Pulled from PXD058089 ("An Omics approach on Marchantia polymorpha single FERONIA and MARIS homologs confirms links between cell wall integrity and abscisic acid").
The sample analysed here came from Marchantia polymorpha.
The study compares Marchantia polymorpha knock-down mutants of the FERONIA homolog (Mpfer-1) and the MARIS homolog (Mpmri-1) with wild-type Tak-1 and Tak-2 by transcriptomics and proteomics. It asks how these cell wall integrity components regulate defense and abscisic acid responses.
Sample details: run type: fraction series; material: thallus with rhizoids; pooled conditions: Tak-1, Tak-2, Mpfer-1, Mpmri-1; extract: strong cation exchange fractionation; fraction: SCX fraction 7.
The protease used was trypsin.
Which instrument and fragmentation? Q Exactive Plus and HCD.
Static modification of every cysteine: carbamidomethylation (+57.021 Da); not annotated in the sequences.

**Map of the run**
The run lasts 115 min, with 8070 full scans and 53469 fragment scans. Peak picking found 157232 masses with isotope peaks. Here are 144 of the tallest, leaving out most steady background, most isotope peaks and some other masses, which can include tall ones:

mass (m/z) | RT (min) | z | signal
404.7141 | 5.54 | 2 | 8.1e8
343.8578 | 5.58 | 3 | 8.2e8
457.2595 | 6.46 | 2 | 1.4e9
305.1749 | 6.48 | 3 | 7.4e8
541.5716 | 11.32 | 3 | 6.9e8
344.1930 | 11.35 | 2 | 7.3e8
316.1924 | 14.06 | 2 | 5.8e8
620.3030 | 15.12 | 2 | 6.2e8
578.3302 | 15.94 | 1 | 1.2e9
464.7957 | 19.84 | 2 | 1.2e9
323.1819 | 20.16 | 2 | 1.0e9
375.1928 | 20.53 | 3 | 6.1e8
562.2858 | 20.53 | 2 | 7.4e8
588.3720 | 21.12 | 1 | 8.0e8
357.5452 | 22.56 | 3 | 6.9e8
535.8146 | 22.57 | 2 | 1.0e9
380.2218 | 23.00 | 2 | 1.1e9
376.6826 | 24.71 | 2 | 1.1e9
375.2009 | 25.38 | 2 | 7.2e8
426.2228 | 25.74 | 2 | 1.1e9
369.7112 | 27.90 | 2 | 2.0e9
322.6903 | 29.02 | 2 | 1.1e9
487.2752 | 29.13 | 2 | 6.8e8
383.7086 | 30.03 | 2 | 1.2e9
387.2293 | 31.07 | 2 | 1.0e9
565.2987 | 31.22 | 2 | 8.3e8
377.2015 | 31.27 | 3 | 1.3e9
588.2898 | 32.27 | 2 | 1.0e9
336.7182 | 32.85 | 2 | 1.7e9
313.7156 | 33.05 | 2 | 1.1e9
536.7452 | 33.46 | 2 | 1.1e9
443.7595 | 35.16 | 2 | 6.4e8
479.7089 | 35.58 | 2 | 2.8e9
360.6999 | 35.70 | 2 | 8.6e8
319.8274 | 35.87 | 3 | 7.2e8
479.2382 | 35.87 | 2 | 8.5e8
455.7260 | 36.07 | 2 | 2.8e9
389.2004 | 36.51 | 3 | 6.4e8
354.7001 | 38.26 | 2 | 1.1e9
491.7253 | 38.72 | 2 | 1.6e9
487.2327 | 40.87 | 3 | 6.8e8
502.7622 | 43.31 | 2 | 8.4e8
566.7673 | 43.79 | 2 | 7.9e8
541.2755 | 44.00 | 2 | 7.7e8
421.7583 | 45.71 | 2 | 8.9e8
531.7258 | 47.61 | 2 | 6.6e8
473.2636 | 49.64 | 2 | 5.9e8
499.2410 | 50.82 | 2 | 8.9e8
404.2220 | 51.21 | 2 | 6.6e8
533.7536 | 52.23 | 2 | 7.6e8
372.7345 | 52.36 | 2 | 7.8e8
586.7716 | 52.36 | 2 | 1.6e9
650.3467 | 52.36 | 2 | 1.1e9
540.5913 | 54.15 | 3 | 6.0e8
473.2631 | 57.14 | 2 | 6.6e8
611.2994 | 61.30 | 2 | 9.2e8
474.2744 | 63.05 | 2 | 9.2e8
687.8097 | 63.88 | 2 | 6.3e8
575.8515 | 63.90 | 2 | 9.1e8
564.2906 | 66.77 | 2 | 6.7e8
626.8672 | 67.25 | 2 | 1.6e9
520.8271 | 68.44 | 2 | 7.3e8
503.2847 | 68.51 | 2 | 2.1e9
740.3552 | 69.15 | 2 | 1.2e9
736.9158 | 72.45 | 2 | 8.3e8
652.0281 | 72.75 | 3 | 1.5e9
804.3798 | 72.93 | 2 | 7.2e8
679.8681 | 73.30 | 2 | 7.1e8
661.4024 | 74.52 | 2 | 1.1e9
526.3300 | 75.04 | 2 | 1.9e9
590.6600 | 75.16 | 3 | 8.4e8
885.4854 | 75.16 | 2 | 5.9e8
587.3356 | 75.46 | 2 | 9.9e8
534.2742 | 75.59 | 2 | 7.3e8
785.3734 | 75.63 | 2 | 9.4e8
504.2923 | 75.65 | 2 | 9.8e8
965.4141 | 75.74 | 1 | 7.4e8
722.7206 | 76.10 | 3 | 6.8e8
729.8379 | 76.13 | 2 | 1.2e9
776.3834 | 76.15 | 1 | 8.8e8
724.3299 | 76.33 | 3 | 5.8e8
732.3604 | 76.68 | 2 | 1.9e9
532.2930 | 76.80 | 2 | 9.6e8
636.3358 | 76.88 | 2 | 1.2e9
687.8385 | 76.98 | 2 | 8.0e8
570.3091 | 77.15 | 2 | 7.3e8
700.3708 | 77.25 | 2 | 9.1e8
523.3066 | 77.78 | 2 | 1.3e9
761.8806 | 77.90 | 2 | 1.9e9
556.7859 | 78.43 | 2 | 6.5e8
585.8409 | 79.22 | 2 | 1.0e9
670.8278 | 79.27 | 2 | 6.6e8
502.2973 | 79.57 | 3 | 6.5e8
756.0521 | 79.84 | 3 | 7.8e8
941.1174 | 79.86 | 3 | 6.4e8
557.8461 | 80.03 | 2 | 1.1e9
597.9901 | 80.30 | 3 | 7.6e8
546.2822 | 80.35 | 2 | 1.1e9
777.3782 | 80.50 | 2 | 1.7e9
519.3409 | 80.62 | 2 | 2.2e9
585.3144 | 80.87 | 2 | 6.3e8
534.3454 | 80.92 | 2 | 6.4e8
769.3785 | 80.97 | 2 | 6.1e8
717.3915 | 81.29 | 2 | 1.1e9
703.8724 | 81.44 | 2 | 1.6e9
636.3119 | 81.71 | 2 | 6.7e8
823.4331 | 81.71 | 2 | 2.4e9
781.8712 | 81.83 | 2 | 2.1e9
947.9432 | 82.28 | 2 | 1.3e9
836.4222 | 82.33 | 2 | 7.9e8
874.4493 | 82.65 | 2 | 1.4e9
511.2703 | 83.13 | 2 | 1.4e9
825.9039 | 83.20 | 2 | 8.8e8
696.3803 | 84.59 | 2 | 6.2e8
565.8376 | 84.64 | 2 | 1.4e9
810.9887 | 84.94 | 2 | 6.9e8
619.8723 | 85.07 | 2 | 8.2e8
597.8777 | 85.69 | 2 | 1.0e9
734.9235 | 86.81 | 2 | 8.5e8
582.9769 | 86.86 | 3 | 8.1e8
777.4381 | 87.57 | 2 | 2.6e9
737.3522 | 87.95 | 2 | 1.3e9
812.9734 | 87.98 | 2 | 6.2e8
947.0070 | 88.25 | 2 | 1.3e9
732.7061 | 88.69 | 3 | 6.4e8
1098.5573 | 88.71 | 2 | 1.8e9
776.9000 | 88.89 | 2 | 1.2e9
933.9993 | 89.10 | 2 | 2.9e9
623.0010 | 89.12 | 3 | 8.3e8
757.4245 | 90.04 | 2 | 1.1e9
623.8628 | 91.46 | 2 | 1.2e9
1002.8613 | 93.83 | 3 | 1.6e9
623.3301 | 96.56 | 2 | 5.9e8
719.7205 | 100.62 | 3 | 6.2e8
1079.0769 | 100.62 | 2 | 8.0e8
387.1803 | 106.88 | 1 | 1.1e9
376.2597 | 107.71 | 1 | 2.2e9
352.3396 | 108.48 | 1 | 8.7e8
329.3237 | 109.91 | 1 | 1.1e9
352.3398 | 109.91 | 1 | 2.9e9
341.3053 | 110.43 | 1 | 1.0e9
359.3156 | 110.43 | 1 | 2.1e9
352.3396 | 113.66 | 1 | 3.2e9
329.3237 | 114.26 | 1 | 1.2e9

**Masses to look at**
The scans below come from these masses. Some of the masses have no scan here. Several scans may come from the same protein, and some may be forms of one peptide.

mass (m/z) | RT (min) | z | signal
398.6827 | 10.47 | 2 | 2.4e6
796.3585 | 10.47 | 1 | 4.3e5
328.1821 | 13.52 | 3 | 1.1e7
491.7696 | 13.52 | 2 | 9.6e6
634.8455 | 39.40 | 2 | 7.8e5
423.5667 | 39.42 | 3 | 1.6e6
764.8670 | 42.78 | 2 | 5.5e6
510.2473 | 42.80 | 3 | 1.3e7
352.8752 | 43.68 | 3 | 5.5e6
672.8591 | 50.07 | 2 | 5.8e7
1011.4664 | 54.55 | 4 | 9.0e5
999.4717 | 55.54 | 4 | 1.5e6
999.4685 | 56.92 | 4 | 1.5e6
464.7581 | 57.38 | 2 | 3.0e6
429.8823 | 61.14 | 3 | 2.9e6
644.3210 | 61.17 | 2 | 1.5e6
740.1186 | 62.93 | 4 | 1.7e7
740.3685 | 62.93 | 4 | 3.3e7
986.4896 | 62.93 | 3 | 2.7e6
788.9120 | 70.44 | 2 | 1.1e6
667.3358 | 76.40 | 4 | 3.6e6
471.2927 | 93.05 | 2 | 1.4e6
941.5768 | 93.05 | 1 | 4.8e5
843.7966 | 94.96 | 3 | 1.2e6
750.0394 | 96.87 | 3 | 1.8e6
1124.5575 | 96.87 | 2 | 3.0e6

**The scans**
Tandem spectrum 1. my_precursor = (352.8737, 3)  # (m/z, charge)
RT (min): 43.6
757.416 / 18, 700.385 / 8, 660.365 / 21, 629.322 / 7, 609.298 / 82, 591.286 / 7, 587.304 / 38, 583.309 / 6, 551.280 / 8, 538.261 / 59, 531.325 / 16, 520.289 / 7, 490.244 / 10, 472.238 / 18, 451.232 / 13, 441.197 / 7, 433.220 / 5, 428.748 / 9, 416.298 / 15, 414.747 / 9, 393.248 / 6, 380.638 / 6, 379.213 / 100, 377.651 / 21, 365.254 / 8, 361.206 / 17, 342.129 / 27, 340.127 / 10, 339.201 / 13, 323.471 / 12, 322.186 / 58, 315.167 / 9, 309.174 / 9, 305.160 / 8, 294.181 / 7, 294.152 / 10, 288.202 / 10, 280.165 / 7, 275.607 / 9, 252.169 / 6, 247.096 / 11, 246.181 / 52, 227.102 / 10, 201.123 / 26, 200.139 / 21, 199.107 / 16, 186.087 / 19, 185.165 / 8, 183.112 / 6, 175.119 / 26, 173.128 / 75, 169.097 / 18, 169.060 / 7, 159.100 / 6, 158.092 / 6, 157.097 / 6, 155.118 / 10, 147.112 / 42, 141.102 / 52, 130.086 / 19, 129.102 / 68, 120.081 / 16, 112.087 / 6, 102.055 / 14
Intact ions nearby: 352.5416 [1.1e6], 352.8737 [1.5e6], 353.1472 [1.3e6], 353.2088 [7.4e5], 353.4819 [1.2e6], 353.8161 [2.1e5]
Peak assignments:
147.112,y1 +K
416.298,y3 +LR
531.325,y4 +D
660.365,y5 +E
757.416,y6 +P
379.213,y6 2+
428.748,y7 2+ +V
201.123,b2 +SL
129.102,y1-H2O
130.086,y1-NH3
200.139,y3-NH3 2+
183.112,b2-H2O
173.128,a2
342.129,internal PED
441.197,internal VPED
102.055,E immonium
112.087,R-NH3 immonium
Rank 1: SLVPEDLRK
Estimated confidence: 99%

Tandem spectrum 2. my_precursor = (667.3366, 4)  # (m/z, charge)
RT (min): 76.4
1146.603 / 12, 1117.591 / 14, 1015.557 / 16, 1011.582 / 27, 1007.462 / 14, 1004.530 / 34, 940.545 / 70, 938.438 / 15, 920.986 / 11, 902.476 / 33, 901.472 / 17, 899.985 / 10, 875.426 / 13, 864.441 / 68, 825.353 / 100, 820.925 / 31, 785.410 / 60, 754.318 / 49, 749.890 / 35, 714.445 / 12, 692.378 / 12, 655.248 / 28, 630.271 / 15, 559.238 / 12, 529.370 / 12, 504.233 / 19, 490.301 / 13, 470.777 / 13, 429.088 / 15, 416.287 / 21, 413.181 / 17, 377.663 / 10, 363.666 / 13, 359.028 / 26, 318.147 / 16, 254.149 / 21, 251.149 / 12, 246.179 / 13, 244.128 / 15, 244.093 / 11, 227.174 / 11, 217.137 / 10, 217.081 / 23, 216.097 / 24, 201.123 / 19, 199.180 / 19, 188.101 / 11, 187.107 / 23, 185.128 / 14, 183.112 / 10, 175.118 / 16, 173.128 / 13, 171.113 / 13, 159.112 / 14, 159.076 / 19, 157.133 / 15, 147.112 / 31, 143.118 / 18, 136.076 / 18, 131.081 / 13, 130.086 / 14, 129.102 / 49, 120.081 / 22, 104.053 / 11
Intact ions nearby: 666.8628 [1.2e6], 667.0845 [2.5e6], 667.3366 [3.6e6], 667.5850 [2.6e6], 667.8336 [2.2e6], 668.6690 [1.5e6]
Peak assignments:
147.112,y1 +K
246.179,y2 +V
416.287,y4 +GL
529.370,y5 +L
714.445,y7 +NA
940.545,y9 +PE
470.777,y9 2+
1011.582,y10 +A
692.378,y13 2+ +EDK
749.890,y14 2+ +D
785.410,y15 2+ +A
820.925,y16 2+ +A
864.441,y17 2+ +S
920.986,y18 2+ +L
251.149,b2 +IH
655.248,b5 +ECD
754.318,b6 +V
377.663,b6 2+
825.353,b7 +A
413.181,b7 2+
938.438,b8 +L
129.102,y1-H2O
130.086,y1-NH3
1007.462,b9-H2O
504.233,b9-H2O 2+
131.081,internal SA-CO
143.118,internal VA-CO
157.133,internal AL-CO
159.076,internal SA
171.113,internal VA
173.128,internal LS-CO
183.112,internal LS-H2O
185.128,internal AL
201.123,internal LS
216.097,internal EN-CO
244.093,internal EN
244.128,internal DK
Rank 1: IHECDVALSAADEDKAPENALGLVK picked at isotope +1
Estimated confidence: 99%

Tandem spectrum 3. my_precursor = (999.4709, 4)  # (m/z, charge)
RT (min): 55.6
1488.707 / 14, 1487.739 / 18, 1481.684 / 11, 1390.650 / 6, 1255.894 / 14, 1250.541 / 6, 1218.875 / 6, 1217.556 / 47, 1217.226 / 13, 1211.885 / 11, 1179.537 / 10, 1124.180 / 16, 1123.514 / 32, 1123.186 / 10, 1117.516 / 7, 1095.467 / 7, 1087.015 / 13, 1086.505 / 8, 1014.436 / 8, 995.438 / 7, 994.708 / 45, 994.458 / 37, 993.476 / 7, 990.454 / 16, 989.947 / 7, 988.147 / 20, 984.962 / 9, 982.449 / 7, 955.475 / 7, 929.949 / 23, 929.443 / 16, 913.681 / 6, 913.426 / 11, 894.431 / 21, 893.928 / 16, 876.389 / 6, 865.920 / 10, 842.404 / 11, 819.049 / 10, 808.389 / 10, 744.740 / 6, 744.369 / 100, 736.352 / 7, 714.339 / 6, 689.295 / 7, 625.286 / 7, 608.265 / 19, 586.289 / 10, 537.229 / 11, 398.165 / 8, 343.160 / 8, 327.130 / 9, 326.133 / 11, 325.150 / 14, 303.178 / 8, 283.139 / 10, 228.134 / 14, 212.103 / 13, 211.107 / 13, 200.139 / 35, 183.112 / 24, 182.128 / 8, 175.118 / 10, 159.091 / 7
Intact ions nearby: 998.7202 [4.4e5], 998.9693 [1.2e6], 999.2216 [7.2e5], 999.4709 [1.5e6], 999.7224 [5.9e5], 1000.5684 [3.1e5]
Peak assignments:
175.118,y1 +R
303.178,y2 +Q
586.289,y5 +GPE
714.339,y6 +Q
842.404,y7 +Q
1487.739,y13
744.369,y13 2+
808.389,y15 2+ +GA
893.928,y17 2+ +GN
929.443,y18 2+ +A
993.476,y19 2+ +Q
1086.505,y20 2+ +W
955.475,y27 3+
1123.186,y32 3+
1217.226,y35 3+ +PNA
228.134,b2 +QV
343.160,b3 +D
625.286,b6 +PNA
1481.684,b14
1217.556,b24 2+
984.962,y19-NH3 2+
211.107,b2-NH3
325.150,b3-H2O
326.133,b3-NH3
537.229,b5-NH3
608.265,b6-NH3
876.389,b9-H2O
1014.436,b10-NH3
995.438,b19-NH3 2+
1123.514,b22-NH3 2+
200.139,a2
994.458,prec-NH3 4+
212.103,internal PN
283.139,internal PNA
327.130,internal DPN
398.165,internal DPNA
159.091,W immonium
894.431,y17 2+ iso1
929.949,y18 2+ iso1
994.708,prec-NH3 4+ iso1
1087.015,y20 2+ iso1
Rank 1: QVDPNAPGDHPPQQGPGQWQAGNGAPPNSHLQQGPEQR picked at isotope +3
Estimated confidence: 75%
Also possible: QVDPNAPGDHPPQQGPGQWQAGN[+0.9840]GAPPNSHLQQGPEQR picked at isotope +2, probability 5%; another sequence or form, probability 20%

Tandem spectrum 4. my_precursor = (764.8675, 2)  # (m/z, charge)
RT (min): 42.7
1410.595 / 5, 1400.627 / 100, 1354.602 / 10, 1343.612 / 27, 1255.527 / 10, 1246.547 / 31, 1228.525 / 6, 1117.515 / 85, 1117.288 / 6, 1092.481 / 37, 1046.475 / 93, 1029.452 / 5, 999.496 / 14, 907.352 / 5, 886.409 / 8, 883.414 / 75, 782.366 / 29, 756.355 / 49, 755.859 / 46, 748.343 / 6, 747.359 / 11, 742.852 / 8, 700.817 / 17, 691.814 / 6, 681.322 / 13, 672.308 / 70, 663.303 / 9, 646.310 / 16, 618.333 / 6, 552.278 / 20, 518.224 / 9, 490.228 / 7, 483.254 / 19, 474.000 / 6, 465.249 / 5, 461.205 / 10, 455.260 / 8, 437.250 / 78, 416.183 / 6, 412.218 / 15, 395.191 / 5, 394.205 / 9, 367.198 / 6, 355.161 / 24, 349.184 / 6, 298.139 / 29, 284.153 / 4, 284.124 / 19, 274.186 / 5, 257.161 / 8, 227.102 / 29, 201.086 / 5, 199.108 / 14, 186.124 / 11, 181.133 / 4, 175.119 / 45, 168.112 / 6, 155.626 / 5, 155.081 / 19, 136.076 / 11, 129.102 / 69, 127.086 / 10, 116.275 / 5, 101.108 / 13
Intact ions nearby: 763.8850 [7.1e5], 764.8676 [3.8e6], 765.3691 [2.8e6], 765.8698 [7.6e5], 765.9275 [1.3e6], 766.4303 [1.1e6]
Peak assignments:
175.119,y1 +R
274.186,y2 +V
437.250,y3 +Y
552.278,y4 +D
681.322,y5 +E
782.366,y6 +T
883.414,y7 +T
1046.475,y8 +Y
1117.515,y9 +A
1246.547,y10 +E
1343.612,y11 +P
672.308,y11 2+
1400.627,y12 +G
700.817,y12 2+
186.124,b2 +KG
412.218,b4 +PE
483.254,b5 +A
646.310,b6 +Y
747.359,b7 +T
1092.481,b10 +TED
1354.602,b12 +YV
257.161,y2-NH3
663.303,y5-H2O
1029.452,y8-NH3
691.814,y12-H2O 2+
168.112,b2-H2O
394.205,b4-H2O
395.191,b4-NH3
465.249,b5-H2O
101.108,a1
455.260,a5
755.859,prec-H2O 2+
756.355,prec-NH3 2+
127.086,internal GP-CO
155.081,internal GP
199.108,internal PE-CO
201.086,internal EA
227.102,internal PE
284.124,internal GPE
298.139,internal PEA
355.161,internal GPEA
461.205,internal PEAY
136.076,Y immonium
Rank 1: KGPEAYTTEDYVR
Estimated confidence: 99%

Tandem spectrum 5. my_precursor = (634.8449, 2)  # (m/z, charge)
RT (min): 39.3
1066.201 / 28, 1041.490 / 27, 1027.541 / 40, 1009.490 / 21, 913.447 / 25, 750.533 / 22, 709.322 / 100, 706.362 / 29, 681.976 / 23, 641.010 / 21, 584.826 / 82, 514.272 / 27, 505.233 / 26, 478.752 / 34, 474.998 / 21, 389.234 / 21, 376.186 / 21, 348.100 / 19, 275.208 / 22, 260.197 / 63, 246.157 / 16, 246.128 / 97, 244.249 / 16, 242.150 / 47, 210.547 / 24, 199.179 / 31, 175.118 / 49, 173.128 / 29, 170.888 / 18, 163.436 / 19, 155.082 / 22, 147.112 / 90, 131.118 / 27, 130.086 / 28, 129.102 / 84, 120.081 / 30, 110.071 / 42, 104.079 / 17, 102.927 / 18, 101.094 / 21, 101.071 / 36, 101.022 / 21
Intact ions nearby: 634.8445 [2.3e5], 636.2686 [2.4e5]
Peak assignments:
147.112,y1 +K
260.197,y2 +L
389.234,y3 +E
706.362,y6 +TSE
478.752,y8 2+ +HL
1027.541,y9 +A
514.272,y9 2+
242.150,b2 +IQ
1009.490,b9
129.102,y1-H2O
130.086,y1-NH3
101.071,Q immonium
110.071,H immonium
Rank 1: IQAHLTSEELK
Estimated confidence: 99%

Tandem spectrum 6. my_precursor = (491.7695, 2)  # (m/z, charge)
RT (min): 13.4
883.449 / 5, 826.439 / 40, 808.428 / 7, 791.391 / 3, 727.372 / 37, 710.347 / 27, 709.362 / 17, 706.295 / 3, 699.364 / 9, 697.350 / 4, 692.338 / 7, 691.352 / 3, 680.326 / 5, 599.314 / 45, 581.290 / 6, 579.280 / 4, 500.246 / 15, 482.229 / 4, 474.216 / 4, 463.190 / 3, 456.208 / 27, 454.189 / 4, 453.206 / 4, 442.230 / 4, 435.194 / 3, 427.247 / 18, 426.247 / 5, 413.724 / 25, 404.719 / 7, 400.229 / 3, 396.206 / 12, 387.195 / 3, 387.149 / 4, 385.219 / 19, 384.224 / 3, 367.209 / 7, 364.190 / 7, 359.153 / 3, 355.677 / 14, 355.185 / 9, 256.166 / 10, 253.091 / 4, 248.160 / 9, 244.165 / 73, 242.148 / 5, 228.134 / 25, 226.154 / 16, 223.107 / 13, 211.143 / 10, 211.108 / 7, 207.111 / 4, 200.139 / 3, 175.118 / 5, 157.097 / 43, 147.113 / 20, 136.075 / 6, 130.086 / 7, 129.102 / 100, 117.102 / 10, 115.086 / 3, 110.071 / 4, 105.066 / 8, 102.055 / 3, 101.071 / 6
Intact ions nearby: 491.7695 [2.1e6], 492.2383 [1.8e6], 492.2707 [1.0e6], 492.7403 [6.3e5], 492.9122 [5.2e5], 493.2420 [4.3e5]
Peak assignments:
147.113,y1 +K
248.160,y2 +T
385.219,y3 +H
500.246,y4 +D
599.314,y5 +V
727.372,y6 +Q
364.190,y6 2+
826.439,y7 +V
413.724,y7 2+
157.097,b2 +GV
256.166,b3 +V
384.224,b4 +Q
130.086,y1-NH3
367.209,y3-H2O
709.362,y6-H2O
710.347,y6-NH3
355.185,y6-H2O 2+
355.677,y6-NH3 2+
808.428,y7-H2O
404.719,y7-H2O 2+
581.290,b6-NH3
129.102,a2
200.139,internal VQ-CO
228.134,internal VQ
253.091,internal DH
442.230,internal VQVD
453.206,internal VDHT
101.071,Q immonium
110.071,H immonium
Rank 1: GVVQVDHTK
Estimated confidence: 99%

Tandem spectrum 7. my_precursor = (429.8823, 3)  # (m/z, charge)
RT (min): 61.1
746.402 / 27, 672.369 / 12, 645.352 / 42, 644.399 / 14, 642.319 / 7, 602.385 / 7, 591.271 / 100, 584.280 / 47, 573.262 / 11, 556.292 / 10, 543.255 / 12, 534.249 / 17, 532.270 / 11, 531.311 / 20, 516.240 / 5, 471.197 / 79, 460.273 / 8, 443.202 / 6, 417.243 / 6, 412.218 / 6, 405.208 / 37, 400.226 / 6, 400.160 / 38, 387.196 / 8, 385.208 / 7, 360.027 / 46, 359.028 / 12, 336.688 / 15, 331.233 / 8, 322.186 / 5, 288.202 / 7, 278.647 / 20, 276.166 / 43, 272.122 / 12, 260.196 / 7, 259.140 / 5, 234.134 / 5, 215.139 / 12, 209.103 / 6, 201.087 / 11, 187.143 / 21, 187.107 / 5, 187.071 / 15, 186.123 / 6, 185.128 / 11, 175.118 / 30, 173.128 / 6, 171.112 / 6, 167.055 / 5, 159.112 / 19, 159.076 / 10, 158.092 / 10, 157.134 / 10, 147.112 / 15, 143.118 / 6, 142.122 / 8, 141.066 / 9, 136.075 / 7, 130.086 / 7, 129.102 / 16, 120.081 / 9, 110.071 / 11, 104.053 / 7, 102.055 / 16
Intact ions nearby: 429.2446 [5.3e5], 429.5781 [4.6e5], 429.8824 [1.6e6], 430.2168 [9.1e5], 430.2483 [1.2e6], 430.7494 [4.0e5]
Peak assignments:
175.118,y1 +R
276.166,y2 +T
405.208,y3 +E
534.249,y4 +E
591.271,y5 +G
400.160,b3 +DFH
471.197,b4 +A
584.280,b5 +I
158.092,y1-NH3
259.140,y2-NH3
387.196,y3-H2O
516.240,y4-H2O
573.262,y5-H2O
443.202,a4
143.118,internal IG-CO
157.134,internal AI-CO
159.076,internal GE-CO
171.112,internal IG
185.128,internal AI
187.071,internal GE
209.103,internal HA
322.186,internal HAI
102.055,E immonium
110.071,H immonium
120.081,F immonium
Rank 1: DFHAIIGEETR
Estimated confidence: 99%
Likely interfering peptide: ITLDELR/2 at m/z 430.25, with b2 215.139, y2 288.202, y3 417.243, y4 532.270, y5 645.352, y6 746.402

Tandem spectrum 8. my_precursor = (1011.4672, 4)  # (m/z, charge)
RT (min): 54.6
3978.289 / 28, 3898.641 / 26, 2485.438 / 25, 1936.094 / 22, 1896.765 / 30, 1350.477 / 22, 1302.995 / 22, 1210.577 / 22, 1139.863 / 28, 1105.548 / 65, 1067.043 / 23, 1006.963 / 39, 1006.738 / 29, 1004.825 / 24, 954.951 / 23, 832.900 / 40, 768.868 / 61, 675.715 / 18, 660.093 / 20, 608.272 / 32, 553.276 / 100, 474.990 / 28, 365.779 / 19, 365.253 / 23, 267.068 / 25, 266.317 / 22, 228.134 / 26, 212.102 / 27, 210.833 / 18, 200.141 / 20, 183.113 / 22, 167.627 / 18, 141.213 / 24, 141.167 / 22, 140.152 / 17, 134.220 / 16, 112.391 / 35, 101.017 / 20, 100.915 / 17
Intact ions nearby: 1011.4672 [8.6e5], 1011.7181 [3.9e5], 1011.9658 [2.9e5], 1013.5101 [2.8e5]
Peak assignments:
1105.548,y9
553.276,y9 2+
768.868,y13 2+
832.900,y15 2+ +GA
1139.863,y32 3+
228.134,b2 +QV
608.272,b6-NH3
200.141,a2
1006.963,prec-NH3 4+
212.102,internal GPG
Rank 1: QVDPNAPGDHPPQQGPGQWQAGN[+0.9840]GAPGNYPPQQSHQQR picked at isotope +1
Estimated confidence: 45%
Also possible: another sequence or form, probability 55%

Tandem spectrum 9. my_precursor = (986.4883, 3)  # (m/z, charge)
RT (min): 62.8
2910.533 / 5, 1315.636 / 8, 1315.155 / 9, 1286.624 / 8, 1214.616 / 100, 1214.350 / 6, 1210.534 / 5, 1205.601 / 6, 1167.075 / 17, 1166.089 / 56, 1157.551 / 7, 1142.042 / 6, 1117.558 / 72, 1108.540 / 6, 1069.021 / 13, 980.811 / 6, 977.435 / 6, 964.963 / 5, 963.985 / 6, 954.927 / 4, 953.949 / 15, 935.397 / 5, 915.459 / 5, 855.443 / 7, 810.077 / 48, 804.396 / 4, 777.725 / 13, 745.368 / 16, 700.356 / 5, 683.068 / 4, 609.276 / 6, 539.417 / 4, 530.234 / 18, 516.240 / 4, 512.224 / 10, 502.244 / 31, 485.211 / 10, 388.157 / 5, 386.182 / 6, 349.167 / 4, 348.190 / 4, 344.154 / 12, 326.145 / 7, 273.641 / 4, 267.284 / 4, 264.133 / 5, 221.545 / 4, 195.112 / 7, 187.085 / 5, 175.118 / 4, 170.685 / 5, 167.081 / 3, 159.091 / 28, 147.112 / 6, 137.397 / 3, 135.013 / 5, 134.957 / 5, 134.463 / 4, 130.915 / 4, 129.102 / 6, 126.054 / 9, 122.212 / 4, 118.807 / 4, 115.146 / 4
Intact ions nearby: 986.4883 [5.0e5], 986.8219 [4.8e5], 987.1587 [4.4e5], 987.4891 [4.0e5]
Peak assignments:
147.112,y1 +K
502.244,y4 +PEE
855.443,y8
700.356,y13 2+
1069.021,y20 2+
1117.558,y21 2+ +P
1166.089,y22 2+ +P
1214.616,y23 2+ +P
1286.624,y25 2+ +GS
1315.155,y26 2+ +G
386.182,b4
530.234,b6 +GS
129.102,y1-H2O
1108.540,y21-H2O 2+
1205.601,y23-H2O 2+
512.224,b6-H2O
609.276,b7-H2O
980.811,prec-NH3 3+
195.112,internal PP
388.157,internal WGGS
159.091,W immonium
Rank 1: AAWGGSPPPPPTDVVEDKEATGPAKPEEK
Estimated confidence: 90%

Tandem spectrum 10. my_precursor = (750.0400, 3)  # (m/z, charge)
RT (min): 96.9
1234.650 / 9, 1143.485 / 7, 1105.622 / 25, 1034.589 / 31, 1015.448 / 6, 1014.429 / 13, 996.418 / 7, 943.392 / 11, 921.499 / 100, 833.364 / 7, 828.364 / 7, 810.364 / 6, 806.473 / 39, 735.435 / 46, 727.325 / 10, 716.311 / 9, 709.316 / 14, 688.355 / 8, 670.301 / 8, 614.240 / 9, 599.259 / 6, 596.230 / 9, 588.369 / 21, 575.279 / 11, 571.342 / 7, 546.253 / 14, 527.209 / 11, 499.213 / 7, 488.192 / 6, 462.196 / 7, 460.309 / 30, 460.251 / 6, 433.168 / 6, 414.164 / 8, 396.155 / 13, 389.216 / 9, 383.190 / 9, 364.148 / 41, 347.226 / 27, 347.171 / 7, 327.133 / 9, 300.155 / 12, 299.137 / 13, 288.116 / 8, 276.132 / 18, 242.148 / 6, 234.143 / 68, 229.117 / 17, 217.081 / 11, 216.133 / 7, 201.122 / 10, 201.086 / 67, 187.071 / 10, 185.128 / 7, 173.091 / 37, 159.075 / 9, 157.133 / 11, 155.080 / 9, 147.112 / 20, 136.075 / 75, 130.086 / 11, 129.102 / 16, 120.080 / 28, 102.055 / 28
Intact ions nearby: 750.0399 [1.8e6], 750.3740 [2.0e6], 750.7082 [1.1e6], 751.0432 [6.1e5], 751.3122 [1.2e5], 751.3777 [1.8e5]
Peak assignments:
147.112,y1 +K
234.143,y2 +S
347.226,y3 +L
460.309,y4 +L
588.369,y5 +Q
735.435,y6 +F
806.473,y7 +A
921.499,y8 +D
1034.589,y9 +L
1105.622,y10 +A
1234.650,y11 +E
201.086,b2 +AE
364.148,b3 +Y
527.209,b4 +Y
614.240,b5 +S
727.325,b6 +I
828.364,b7 +T
943.392,b8 +D
1014.429,b9 +A
1143.485,b10 +E
129.102,y1-H2O
130.086,y1-NH3
216.133,y2-H2O
571.342,y5-NH3
596.230,b5-H2O
709.316,b6-H2O
810.364,b7-H2O
996.418,b9-H2O
173.091,a2
499.213,a4
157.133,internal AL-CO
159.075,internal DA-CO
185.128,internal AL
187.071,internal DA
201.122,internal SI
217.081,internal TD
229.117,internal LD
242.148,internal QL
276.132,internal FQ
288.116,internal TDA
299.137,internal YY-CO
300.155,internal ALD
327.133,internal YY
347.171,internal AFQ
389.216,internal FQL
396.155,internal YYS-H2O
414.164,internal YYS
460.251,internal AFQL
462.196,internal DAFQ
102.055,E immonium
120.080,F immonium
136.075,Y immonium
Rank 1: AEYYSITDAEALDAFQLLSK
Estimated confidence: 99%

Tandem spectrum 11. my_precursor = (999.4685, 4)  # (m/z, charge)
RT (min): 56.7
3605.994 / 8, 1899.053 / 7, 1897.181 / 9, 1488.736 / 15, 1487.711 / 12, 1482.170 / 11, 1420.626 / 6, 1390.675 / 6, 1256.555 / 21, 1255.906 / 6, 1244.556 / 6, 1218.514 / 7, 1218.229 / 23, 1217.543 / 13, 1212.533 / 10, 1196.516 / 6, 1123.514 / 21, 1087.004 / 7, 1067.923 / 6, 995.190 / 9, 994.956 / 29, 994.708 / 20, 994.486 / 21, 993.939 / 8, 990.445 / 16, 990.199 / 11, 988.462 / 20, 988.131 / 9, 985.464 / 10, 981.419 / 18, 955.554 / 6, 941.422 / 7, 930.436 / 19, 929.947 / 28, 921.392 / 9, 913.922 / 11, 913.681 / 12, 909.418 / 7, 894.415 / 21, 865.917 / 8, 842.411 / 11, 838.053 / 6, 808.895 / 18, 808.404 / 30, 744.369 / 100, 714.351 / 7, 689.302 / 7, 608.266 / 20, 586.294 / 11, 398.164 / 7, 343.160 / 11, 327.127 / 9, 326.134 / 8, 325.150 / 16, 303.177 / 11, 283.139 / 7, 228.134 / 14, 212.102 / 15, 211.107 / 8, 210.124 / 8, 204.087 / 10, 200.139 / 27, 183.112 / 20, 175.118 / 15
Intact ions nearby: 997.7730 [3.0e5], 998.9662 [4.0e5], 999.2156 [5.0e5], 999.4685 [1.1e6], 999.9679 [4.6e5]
Peak assignments:
175.118,y1 +R
303.177,y2 +Q
586.294,y5 +GPE
714.351,y6 +Q
842.411,y7 +Q
1390.675,y12
1487.711,y13 +P
744.369,y13 2+
808.404,y15 2+ +GA
865.917,y16 2+ +N[+0.9840]
894.415,y17 2+ +G
929.947,y18 2+ +A
1087.004,y20 2+ +WQ
838.053,y24 3+
988.131,y28 3+
1123.514,y32 3+
1217.543,y35 3+ +PNA
1255.906,y36 3+ +D
228.134,b2 +QV
343.160,b3 +D
985.464,y19-NH3 2+
210.124,b2-H2O
211.107,b2-NH3
325.150,b3-H2O
326.134,b3-NH3
608.266,b6-NH3
994.956,b19-H2O 2+
1244.556,b25-H2O 2+
200.139,a2
994.708,prec-NH3 4+
212.102,internal PN
283.139,internal PNA
327.127,internal DPN
398.164,internal DPNA
988.462,y28 3+ iso1
Rank 1: QVDPNAPGDHPPQQGPGQWQAGN[+0.9840]GAPPNSHLQQGPEQR picked at isotope +2
Estimated confidence: 90%

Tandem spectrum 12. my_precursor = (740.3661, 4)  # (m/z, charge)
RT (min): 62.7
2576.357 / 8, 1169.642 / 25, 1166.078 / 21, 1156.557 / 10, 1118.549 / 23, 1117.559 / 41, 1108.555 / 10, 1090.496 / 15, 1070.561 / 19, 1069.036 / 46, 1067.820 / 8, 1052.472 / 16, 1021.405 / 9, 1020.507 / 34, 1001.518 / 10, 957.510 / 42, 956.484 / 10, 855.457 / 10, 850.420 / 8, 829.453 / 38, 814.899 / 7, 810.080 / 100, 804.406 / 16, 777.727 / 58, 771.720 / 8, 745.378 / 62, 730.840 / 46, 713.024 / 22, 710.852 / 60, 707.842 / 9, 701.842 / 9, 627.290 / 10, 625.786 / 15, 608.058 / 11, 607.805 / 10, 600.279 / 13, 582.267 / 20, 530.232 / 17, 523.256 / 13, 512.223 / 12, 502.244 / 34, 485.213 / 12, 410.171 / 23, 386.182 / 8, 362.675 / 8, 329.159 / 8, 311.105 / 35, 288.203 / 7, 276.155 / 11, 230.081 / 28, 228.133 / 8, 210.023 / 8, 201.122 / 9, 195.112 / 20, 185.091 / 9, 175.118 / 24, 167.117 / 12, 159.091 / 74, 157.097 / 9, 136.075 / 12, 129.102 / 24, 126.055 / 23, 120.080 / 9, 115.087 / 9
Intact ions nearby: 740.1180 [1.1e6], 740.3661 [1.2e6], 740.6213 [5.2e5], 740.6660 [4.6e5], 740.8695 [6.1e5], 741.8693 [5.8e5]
Peak assignments:
276.155,y2 +EK
502.244,y4 +PE
855.457,y8
1020.507,y19 2+
1069.036,y20 2+ +P
713.024,y20 3+
1117.559,y21 2+ +P
745.378,y21 3+
1166.078,y22 2+ +P
777.727,y22 3+
810.080,y23 3+ +P
329.159,b3 +AAW
386.182,b4 +G
530.232,b6 +GS
627.290,b7 +P
129.102,y1-H2O
1108.555,y21-H2O 2+
512.223,b6-H2O
115.087,a2
157.097,internal SP-CO
167.117,internal PP-CO
185.091,internal SP
195.112,internal PP
159.091,W immonium
Rank 1: AAWGGSPPPPPTDVVEDKEATGPAKPEEK picked at isotope +1
Estimated confidence: 90%

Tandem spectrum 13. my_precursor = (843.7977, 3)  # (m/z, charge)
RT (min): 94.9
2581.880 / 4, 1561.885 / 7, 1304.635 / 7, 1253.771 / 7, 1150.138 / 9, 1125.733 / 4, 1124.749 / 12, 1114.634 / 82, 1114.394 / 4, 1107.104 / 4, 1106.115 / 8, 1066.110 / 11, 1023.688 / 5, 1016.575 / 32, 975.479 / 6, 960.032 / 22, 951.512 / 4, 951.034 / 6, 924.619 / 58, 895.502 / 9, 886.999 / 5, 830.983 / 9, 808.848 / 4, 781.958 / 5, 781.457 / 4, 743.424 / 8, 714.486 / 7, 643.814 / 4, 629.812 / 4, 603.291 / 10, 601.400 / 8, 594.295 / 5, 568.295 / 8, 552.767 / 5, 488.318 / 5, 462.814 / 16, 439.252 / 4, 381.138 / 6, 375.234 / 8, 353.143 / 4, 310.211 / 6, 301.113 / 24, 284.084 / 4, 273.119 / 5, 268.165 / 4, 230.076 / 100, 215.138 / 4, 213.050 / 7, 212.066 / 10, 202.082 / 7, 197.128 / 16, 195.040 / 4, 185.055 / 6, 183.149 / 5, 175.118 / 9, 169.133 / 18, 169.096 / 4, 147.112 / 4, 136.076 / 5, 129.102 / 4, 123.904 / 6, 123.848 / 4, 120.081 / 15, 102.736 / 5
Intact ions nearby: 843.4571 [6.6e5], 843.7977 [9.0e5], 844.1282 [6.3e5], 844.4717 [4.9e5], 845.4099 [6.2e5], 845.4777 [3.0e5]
Peak assignments:
175.118,y1 +R
375.234,y3 +VT
488.318,y4 +I
601.400,y5 +L
714.486,y6 +L
924.619,y8 +PI
462.814,y8 2+
1023.688,y9 +V
1124.749,y10 +T
1253.771,y11 +E
1561.885,y14 +GNH
781.457,y14 2+
830.983,y15 2+ +V
895.502,y16 2+ +E
960.032,y17 2+ +E
1016.575,y18 2+ +L
1066.110,y19 2+ +V
1114.634,y20 2+ +P
743.424,y20 3+
1150.138,y21 2+ +A
230.076,b2 +DN
301.113,b3 +A
886.999,y16-NH3 2+
951.034,y17-H2O 2+
951.512,y17-NH3 2+
1106.115,y20-NH3 2+
212.066,b2-H2O
213.050,b2-NH3
284.084,b3-NH3
381.138,b4-NH3
202.082,a2
273.119,a3
169.096,internal AP
169.133,internal PV-CO
197.128,internal PV
268.165,internal APV
310.211,internal PVL
439.252,internal PVLE
568.295,internal PVLEE
781.958,y14 2+ iso1
Rank 1: DNAPVLEEVGNHETVPILLIVTR picked at isotope +1
Estimated confidence: 99%

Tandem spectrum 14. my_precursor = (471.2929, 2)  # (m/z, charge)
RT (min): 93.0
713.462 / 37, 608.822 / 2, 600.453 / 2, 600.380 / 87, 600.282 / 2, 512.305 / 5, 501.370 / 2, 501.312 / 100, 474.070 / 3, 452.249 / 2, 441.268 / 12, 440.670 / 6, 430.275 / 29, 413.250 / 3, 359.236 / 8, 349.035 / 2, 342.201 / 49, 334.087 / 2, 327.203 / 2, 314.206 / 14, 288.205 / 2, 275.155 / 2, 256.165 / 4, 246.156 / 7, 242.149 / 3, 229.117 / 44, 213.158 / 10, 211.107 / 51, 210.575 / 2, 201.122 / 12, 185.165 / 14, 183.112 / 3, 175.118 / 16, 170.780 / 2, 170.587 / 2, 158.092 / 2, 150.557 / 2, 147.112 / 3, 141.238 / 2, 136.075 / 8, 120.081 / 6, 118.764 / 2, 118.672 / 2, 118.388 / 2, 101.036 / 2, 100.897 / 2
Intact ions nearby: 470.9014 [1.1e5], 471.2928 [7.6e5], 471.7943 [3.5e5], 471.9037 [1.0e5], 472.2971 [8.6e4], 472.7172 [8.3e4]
Peak assignments:
175.118,y1 +R
246.156,y2 +A
359.236,y3 +L
430.275,y4 +A
501.312,y5 +A
600.380,y6 +V
713.462,y7 +L
229.117,b2 +[+42.0106]-SV
342.201,b3 +L
441.268,b4 +V
512.305,b5 +A
158.092,y1-NH3
413.250,y4-NH3
211.107,b2-H2O
201.122,a2
314.206,a3
185.165,internal VL-CO
213.158,internal VL
242.149,internal VAA
256.165,internal AAL
327.203,internal AALA
Rank 1: [+42.0106]-SVLVAALAR
Estimated confidence: 99%

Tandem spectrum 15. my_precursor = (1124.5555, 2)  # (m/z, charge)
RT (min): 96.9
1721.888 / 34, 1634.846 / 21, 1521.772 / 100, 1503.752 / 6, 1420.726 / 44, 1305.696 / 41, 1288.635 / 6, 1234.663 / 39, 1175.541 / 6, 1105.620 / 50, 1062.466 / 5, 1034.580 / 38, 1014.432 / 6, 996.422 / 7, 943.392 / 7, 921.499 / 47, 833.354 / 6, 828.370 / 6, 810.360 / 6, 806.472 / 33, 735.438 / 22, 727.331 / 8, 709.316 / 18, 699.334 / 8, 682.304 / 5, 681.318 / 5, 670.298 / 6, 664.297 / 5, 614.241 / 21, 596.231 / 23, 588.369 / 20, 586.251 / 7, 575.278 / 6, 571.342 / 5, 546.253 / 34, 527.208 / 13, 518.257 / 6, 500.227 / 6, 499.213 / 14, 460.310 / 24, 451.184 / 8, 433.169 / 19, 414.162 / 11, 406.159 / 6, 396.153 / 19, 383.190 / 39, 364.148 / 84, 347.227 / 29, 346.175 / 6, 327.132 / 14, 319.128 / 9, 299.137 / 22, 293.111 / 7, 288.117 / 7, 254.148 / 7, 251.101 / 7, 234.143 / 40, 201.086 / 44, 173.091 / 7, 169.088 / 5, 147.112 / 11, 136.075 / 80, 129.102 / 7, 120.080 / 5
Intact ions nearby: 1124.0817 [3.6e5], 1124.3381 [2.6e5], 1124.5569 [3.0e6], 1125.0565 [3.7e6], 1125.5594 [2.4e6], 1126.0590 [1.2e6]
The same neutral mass as scan 10, at another charge and at about the same time. Shared peaks include that scan's y4, y5, y6, y7, y8, y9, y10 and y11.
Peak assignments:
147.112,y1 +K
234.143,y2 +S
347.227,y3 +L
460.310,y4 +L
588.369,y5 +Q
735.438,y6 +F
806.472,y7 +A
921.499,y8 +D
1034.580,y9 +L
1105.620,y10 +A
1234.663,y11 +E
1305.696,y12 +A
1420.726,y13 +D
1521.772,y14 +T
1634.846,y15 +I
1721.888,y16 +S
201.086,b2 +AE
364.148,b3 +Y
527.208,b4 +Y
614.241,b5 +S
727.331,b6 +I
828.370,b7 +T
943.392,b8 +D
1014.432,b9 +A
129.102,y1-H2O
571.342,y5-NH3
1503.752,y14-H2O
596.231,b5-H2O
709.316,b6-H2O
810.360,b7-H2O
996.422,b9-H2O
173.091,a2
499.213,a4
586.251,a5
699.334,a6
251.101,internal YS
288.117,internal TDA
293.111,internal EY
299.137,internal YY-CO
327.132,internal YY
396.153,internal YYS-H2O
414.162,internal YYS
120.080,F immonium
136.075,Y immonium
Rank 1: AEYYSITDAEALDAFQLLSK
Estimated confidence: 99%

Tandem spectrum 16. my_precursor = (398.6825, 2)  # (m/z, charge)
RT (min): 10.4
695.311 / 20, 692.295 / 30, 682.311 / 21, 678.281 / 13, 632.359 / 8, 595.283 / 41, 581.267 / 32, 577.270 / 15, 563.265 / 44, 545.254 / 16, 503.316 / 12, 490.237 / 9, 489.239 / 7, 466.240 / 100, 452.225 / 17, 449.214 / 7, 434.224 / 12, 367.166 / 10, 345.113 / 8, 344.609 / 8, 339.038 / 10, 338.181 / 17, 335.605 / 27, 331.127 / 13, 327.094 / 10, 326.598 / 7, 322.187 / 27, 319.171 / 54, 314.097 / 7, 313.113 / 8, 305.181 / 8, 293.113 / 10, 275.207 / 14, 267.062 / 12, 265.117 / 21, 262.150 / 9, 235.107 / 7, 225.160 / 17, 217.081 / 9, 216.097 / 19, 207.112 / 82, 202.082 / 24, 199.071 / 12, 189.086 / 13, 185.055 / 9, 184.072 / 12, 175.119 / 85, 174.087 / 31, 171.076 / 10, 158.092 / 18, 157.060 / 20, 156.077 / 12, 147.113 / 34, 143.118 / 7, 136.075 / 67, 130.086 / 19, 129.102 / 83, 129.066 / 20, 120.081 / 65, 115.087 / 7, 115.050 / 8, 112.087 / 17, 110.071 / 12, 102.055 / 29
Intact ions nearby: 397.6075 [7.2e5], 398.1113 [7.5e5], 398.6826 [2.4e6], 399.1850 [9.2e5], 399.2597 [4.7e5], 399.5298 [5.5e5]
Peak assignments:
175.119,y1 +R
262.150,y2 +S
319.171,y3 +G
466.240,y4 +F
595.283,y5 +E
682.311,y6 +S
202.082,b2 +NS
331.127,b3 +E
158.092,y1-NH3
449.214,y4-NH3
577.270,y5-H2O
184.072,b2-H2O
185.055,b2-NH3
313.113,b3-H2O
314.097,b3-NH3
174.087,a2
102.055,E immonium
112.087,R-NH3 immonium
120.081,F immonium
Rank 1: NSEFGSR
Estimated confidence: 99%

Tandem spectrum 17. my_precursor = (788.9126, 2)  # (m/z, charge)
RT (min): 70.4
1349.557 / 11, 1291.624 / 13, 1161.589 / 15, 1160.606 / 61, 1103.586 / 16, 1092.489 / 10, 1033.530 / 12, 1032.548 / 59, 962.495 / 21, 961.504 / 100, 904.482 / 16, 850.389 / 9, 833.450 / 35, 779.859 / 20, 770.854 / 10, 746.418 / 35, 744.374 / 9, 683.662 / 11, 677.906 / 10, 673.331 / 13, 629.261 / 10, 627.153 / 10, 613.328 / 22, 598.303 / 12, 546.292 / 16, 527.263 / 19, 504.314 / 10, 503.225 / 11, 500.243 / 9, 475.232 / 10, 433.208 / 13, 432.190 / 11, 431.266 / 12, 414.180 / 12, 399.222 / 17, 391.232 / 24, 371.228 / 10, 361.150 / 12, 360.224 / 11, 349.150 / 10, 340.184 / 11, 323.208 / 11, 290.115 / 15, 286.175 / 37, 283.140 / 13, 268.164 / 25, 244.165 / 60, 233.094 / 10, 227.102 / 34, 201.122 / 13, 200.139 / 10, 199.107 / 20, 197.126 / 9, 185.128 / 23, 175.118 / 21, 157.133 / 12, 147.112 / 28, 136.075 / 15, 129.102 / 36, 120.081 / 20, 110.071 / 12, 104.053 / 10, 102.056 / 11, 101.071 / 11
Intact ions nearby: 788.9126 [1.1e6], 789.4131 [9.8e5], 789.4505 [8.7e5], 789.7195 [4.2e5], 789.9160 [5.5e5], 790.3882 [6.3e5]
Peak assignments:
147.112,y1 +K
360.224,y4 +AAA
431.266,y5 +A
746.418,y8 +PFA
833.450,y9 +S
904.482,y10 +A
961.504,y11 +G
1032.548,y12 +A
1103.586,y13 +A
1160.606,y14 +G
1291.624,y15 +M
185.128,b2 +IA
286.175,b3 +T
673.331,b8
744.374,b9 +A
129.102,y1-H2O
200.139,y2-H2O
201.122,y2-NH3
268.164,b3-H2O
527.263,b6-H2O
598.303,b7-H2O
157.133,a2
233.094,internal TM
290.115,internal TMG
361.150,internal ATMG
104.053,M immonium
120.081,F immonium
Rank 1: IATMGAAGASPFAAAAAK
Estimated confidence: 99%

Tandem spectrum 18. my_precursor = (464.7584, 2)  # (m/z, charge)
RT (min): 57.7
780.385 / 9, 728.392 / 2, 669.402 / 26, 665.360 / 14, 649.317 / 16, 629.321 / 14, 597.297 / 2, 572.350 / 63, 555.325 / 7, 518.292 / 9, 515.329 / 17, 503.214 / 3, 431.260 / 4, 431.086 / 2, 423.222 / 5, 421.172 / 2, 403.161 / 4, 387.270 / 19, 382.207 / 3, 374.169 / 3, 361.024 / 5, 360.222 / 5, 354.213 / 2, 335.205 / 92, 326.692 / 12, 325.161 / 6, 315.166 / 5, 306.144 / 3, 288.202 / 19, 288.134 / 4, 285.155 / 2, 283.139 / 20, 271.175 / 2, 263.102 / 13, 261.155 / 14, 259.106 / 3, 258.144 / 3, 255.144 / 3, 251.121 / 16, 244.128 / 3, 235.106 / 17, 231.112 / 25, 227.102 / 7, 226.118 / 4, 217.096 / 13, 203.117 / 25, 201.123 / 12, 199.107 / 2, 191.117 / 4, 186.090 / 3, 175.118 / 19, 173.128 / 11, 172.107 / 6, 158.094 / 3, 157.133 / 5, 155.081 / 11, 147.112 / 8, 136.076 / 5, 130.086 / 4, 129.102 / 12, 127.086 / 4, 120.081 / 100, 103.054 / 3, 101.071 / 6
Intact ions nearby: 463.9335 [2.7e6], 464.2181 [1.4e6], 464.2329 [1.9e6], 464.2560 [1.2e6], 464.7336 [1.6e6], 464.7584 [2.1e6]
Against scan 1, the neutral mass is about 128.10 Da lighter. The peaks in common include scan 1's b2. Moved by the same mass, divided by the ion's charge: scan 1's y3 to 288.202 (y2 here), y6 to 629.321 (y5 here), y6 2+ to 315.166 (y5 2+ here).
Peak assignments:
175.118,y1 +R
288.202,y2 +L
629.321,y5 +PED
315.166,y5 2+
728.392,y6 +V
201.123,b2 +SL
158.094,y1-NH3
271.175,y2-NH3
173.128,a2
Rank 1: SLVPEDLR
Estimated confidence: 90%

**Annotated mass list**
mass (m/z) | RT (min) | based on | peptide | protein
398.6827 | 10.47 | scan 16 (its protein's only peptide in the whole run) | NSEFGSR | Acid phosphatase (A0A2R6X994) (rests on one peptide)
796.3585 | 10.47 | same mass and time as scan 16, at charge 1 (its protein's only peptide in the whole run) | NSEFGSR | Acid phosphatase (A0A2R6X994) (rests on one peptide)
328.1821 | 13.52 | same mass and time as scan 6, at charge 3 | GVVQVDHTK | Rho GDP-dissociation inhibitor 1 (A0A2R6XDU2)
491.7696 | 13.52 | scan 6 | GVVQVDHTK | Rho GDP-dissociation inhibitor 1 (A0A2R6XDU2)
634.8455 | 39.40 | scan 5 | IQAHLTSEELK | G domain-containing protein (A0A176VCC6)
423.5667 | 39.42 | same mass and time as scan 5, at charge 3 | IQAHLTSEELK | G domain-containing protein (A0A176VCC6)
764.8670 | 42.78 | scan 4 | KGPEAYTTEDYVR | Sec-independent protein translocase protein TATB, chloroplastic (A0A176WMV6)
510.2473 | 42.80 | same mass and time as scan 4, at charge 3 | KGPEAYTTEDYVR | Sec-independent protein translocase protein TATB, chloroplastic (A0A176WMV6)
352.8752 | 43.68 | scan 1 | SLVPEDLRK | Sec-independent protein translocase protein TATB, chloroplastic (A0A176WMV6)
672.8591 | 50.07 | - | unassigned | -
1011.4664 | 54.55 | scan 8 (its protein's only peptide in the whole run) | QVDPNAPGDHPPQQGPGQWQAGN[+0.9840]GAPGNYPPQQSHQQR picked at isotope +1 (only a guess) | Uncharacterized protein (A0A176WCU8), if the peptide is right (rests on one peptide)
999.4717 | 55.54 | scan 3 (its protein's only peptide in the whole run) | QVDPNAPGDHPPQQGPGQWQAGNGAPPNSHLQQGPEQR picked at isotope +3 (uncertain) | Uncharacterized protein (A0A176WCU8), if the peptide is right (rests on one peptide)
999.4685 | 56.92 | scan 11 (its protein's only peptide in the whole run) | QVDPNAPGDHPPQQGPGQWQAGN[+0.9840]GAPPNSHLQQGPEQR picked at isotope +2 | Uncharacterized protein (A0A176WCU8) (rests on one peptide)
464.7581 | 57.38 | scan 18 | SLVPEDLR | Sec-independent protein translocase protein TATB, chloroplastic (A0A176WMV6)
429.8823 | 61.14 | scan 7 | DFHAIIGEETR | Tryptophan synthase (A0A176W176)
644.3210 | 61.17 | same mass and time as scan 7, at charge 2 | DFHAIIGEETR | Tryptophan synthase (A0A176W176)
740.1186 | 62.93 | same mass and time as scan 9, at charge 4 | AAWGGSPPPPPTDVVEDKEATGPAKPEEK | Sec-independent protein translocase protein TATB, chloroplastic (A0A176WMV6)
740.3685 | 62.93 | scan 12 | AAWGGSPPPPPTDVVEDKEATGPAKPEEK picked at isotope +1 | Sec-independent protein translocase protein TATB, chloroplastic (A0A176WMV6)
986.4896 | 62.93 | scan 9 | AAWGGSPPPPPTDVVEDKEATGPAKPEEK | Sec-independent protein translocase protein TATB, chloroplastic (A0A176WMV6)
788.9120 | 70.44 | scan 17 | IATMGAAGASPFAAAAAK | G domain-containing protein (A0A176VCC6)
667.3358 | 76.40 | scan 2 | IHECDVALSAADEDKAPENALGLVK picked at isotope +1 | G domain-containing protein (A0A176VCC6)
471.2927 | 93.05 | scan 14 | [+42.0106]-SVLVAALAR | Rho GDP-dissociation inhibitor 1 (A0A2R6XDU2)
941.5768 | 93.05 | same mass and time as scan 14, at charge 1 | [+42.0106]-SVLVAALAR | Rho GDP-dissociation inhibitor 1 (A0A2R6XDU2)
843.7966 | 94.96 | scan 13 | DNAPVLEEVGNHETVPILLIVTR picked at isotope +1 | G domain-containing protein (A0A176VCC6)
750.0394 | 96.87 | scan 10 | AEYYSITDAEALDAFQLLSK | Tryptophan synthase (A0A176W176)
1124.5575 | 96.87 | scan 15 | AEYYSITDAEALDAFQLLSK | Tryptophan synthase (A0A176W176)

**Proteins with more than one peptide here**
- Scans 1, 4, 9, 12 and 18: 4 peptides of Sec-independent protein translocase protein TATB, chloroplastic (AXG93_3472s1130, A0A176WMV6). These scans cover residues 216-228, 236-244 and 249-277 of its 284 residues.
- Scans 2, 5, 13 and 17: 4 peptides of G domain-containing protein (AXG93_625s1030, A0A176VCC6). These scans cover residues 170-194, 279-301, 352-362 and 454-471 of its 636 residues.
- Scans 6 and 14: 2 peptides of Rho GDP-dissociation inhibitor 1 (MARPO_0021s0134, A0A2R6XDU2). These scans cover residues 2-10 and 207-215 of its 286 residues.
- Scans 7, 10 and 15: 2 peptides of Tryptophan synthase (AXG93_1712s1250, A0A176W176). These scans cover residues 291-301 and 418-437 of its 488 residues.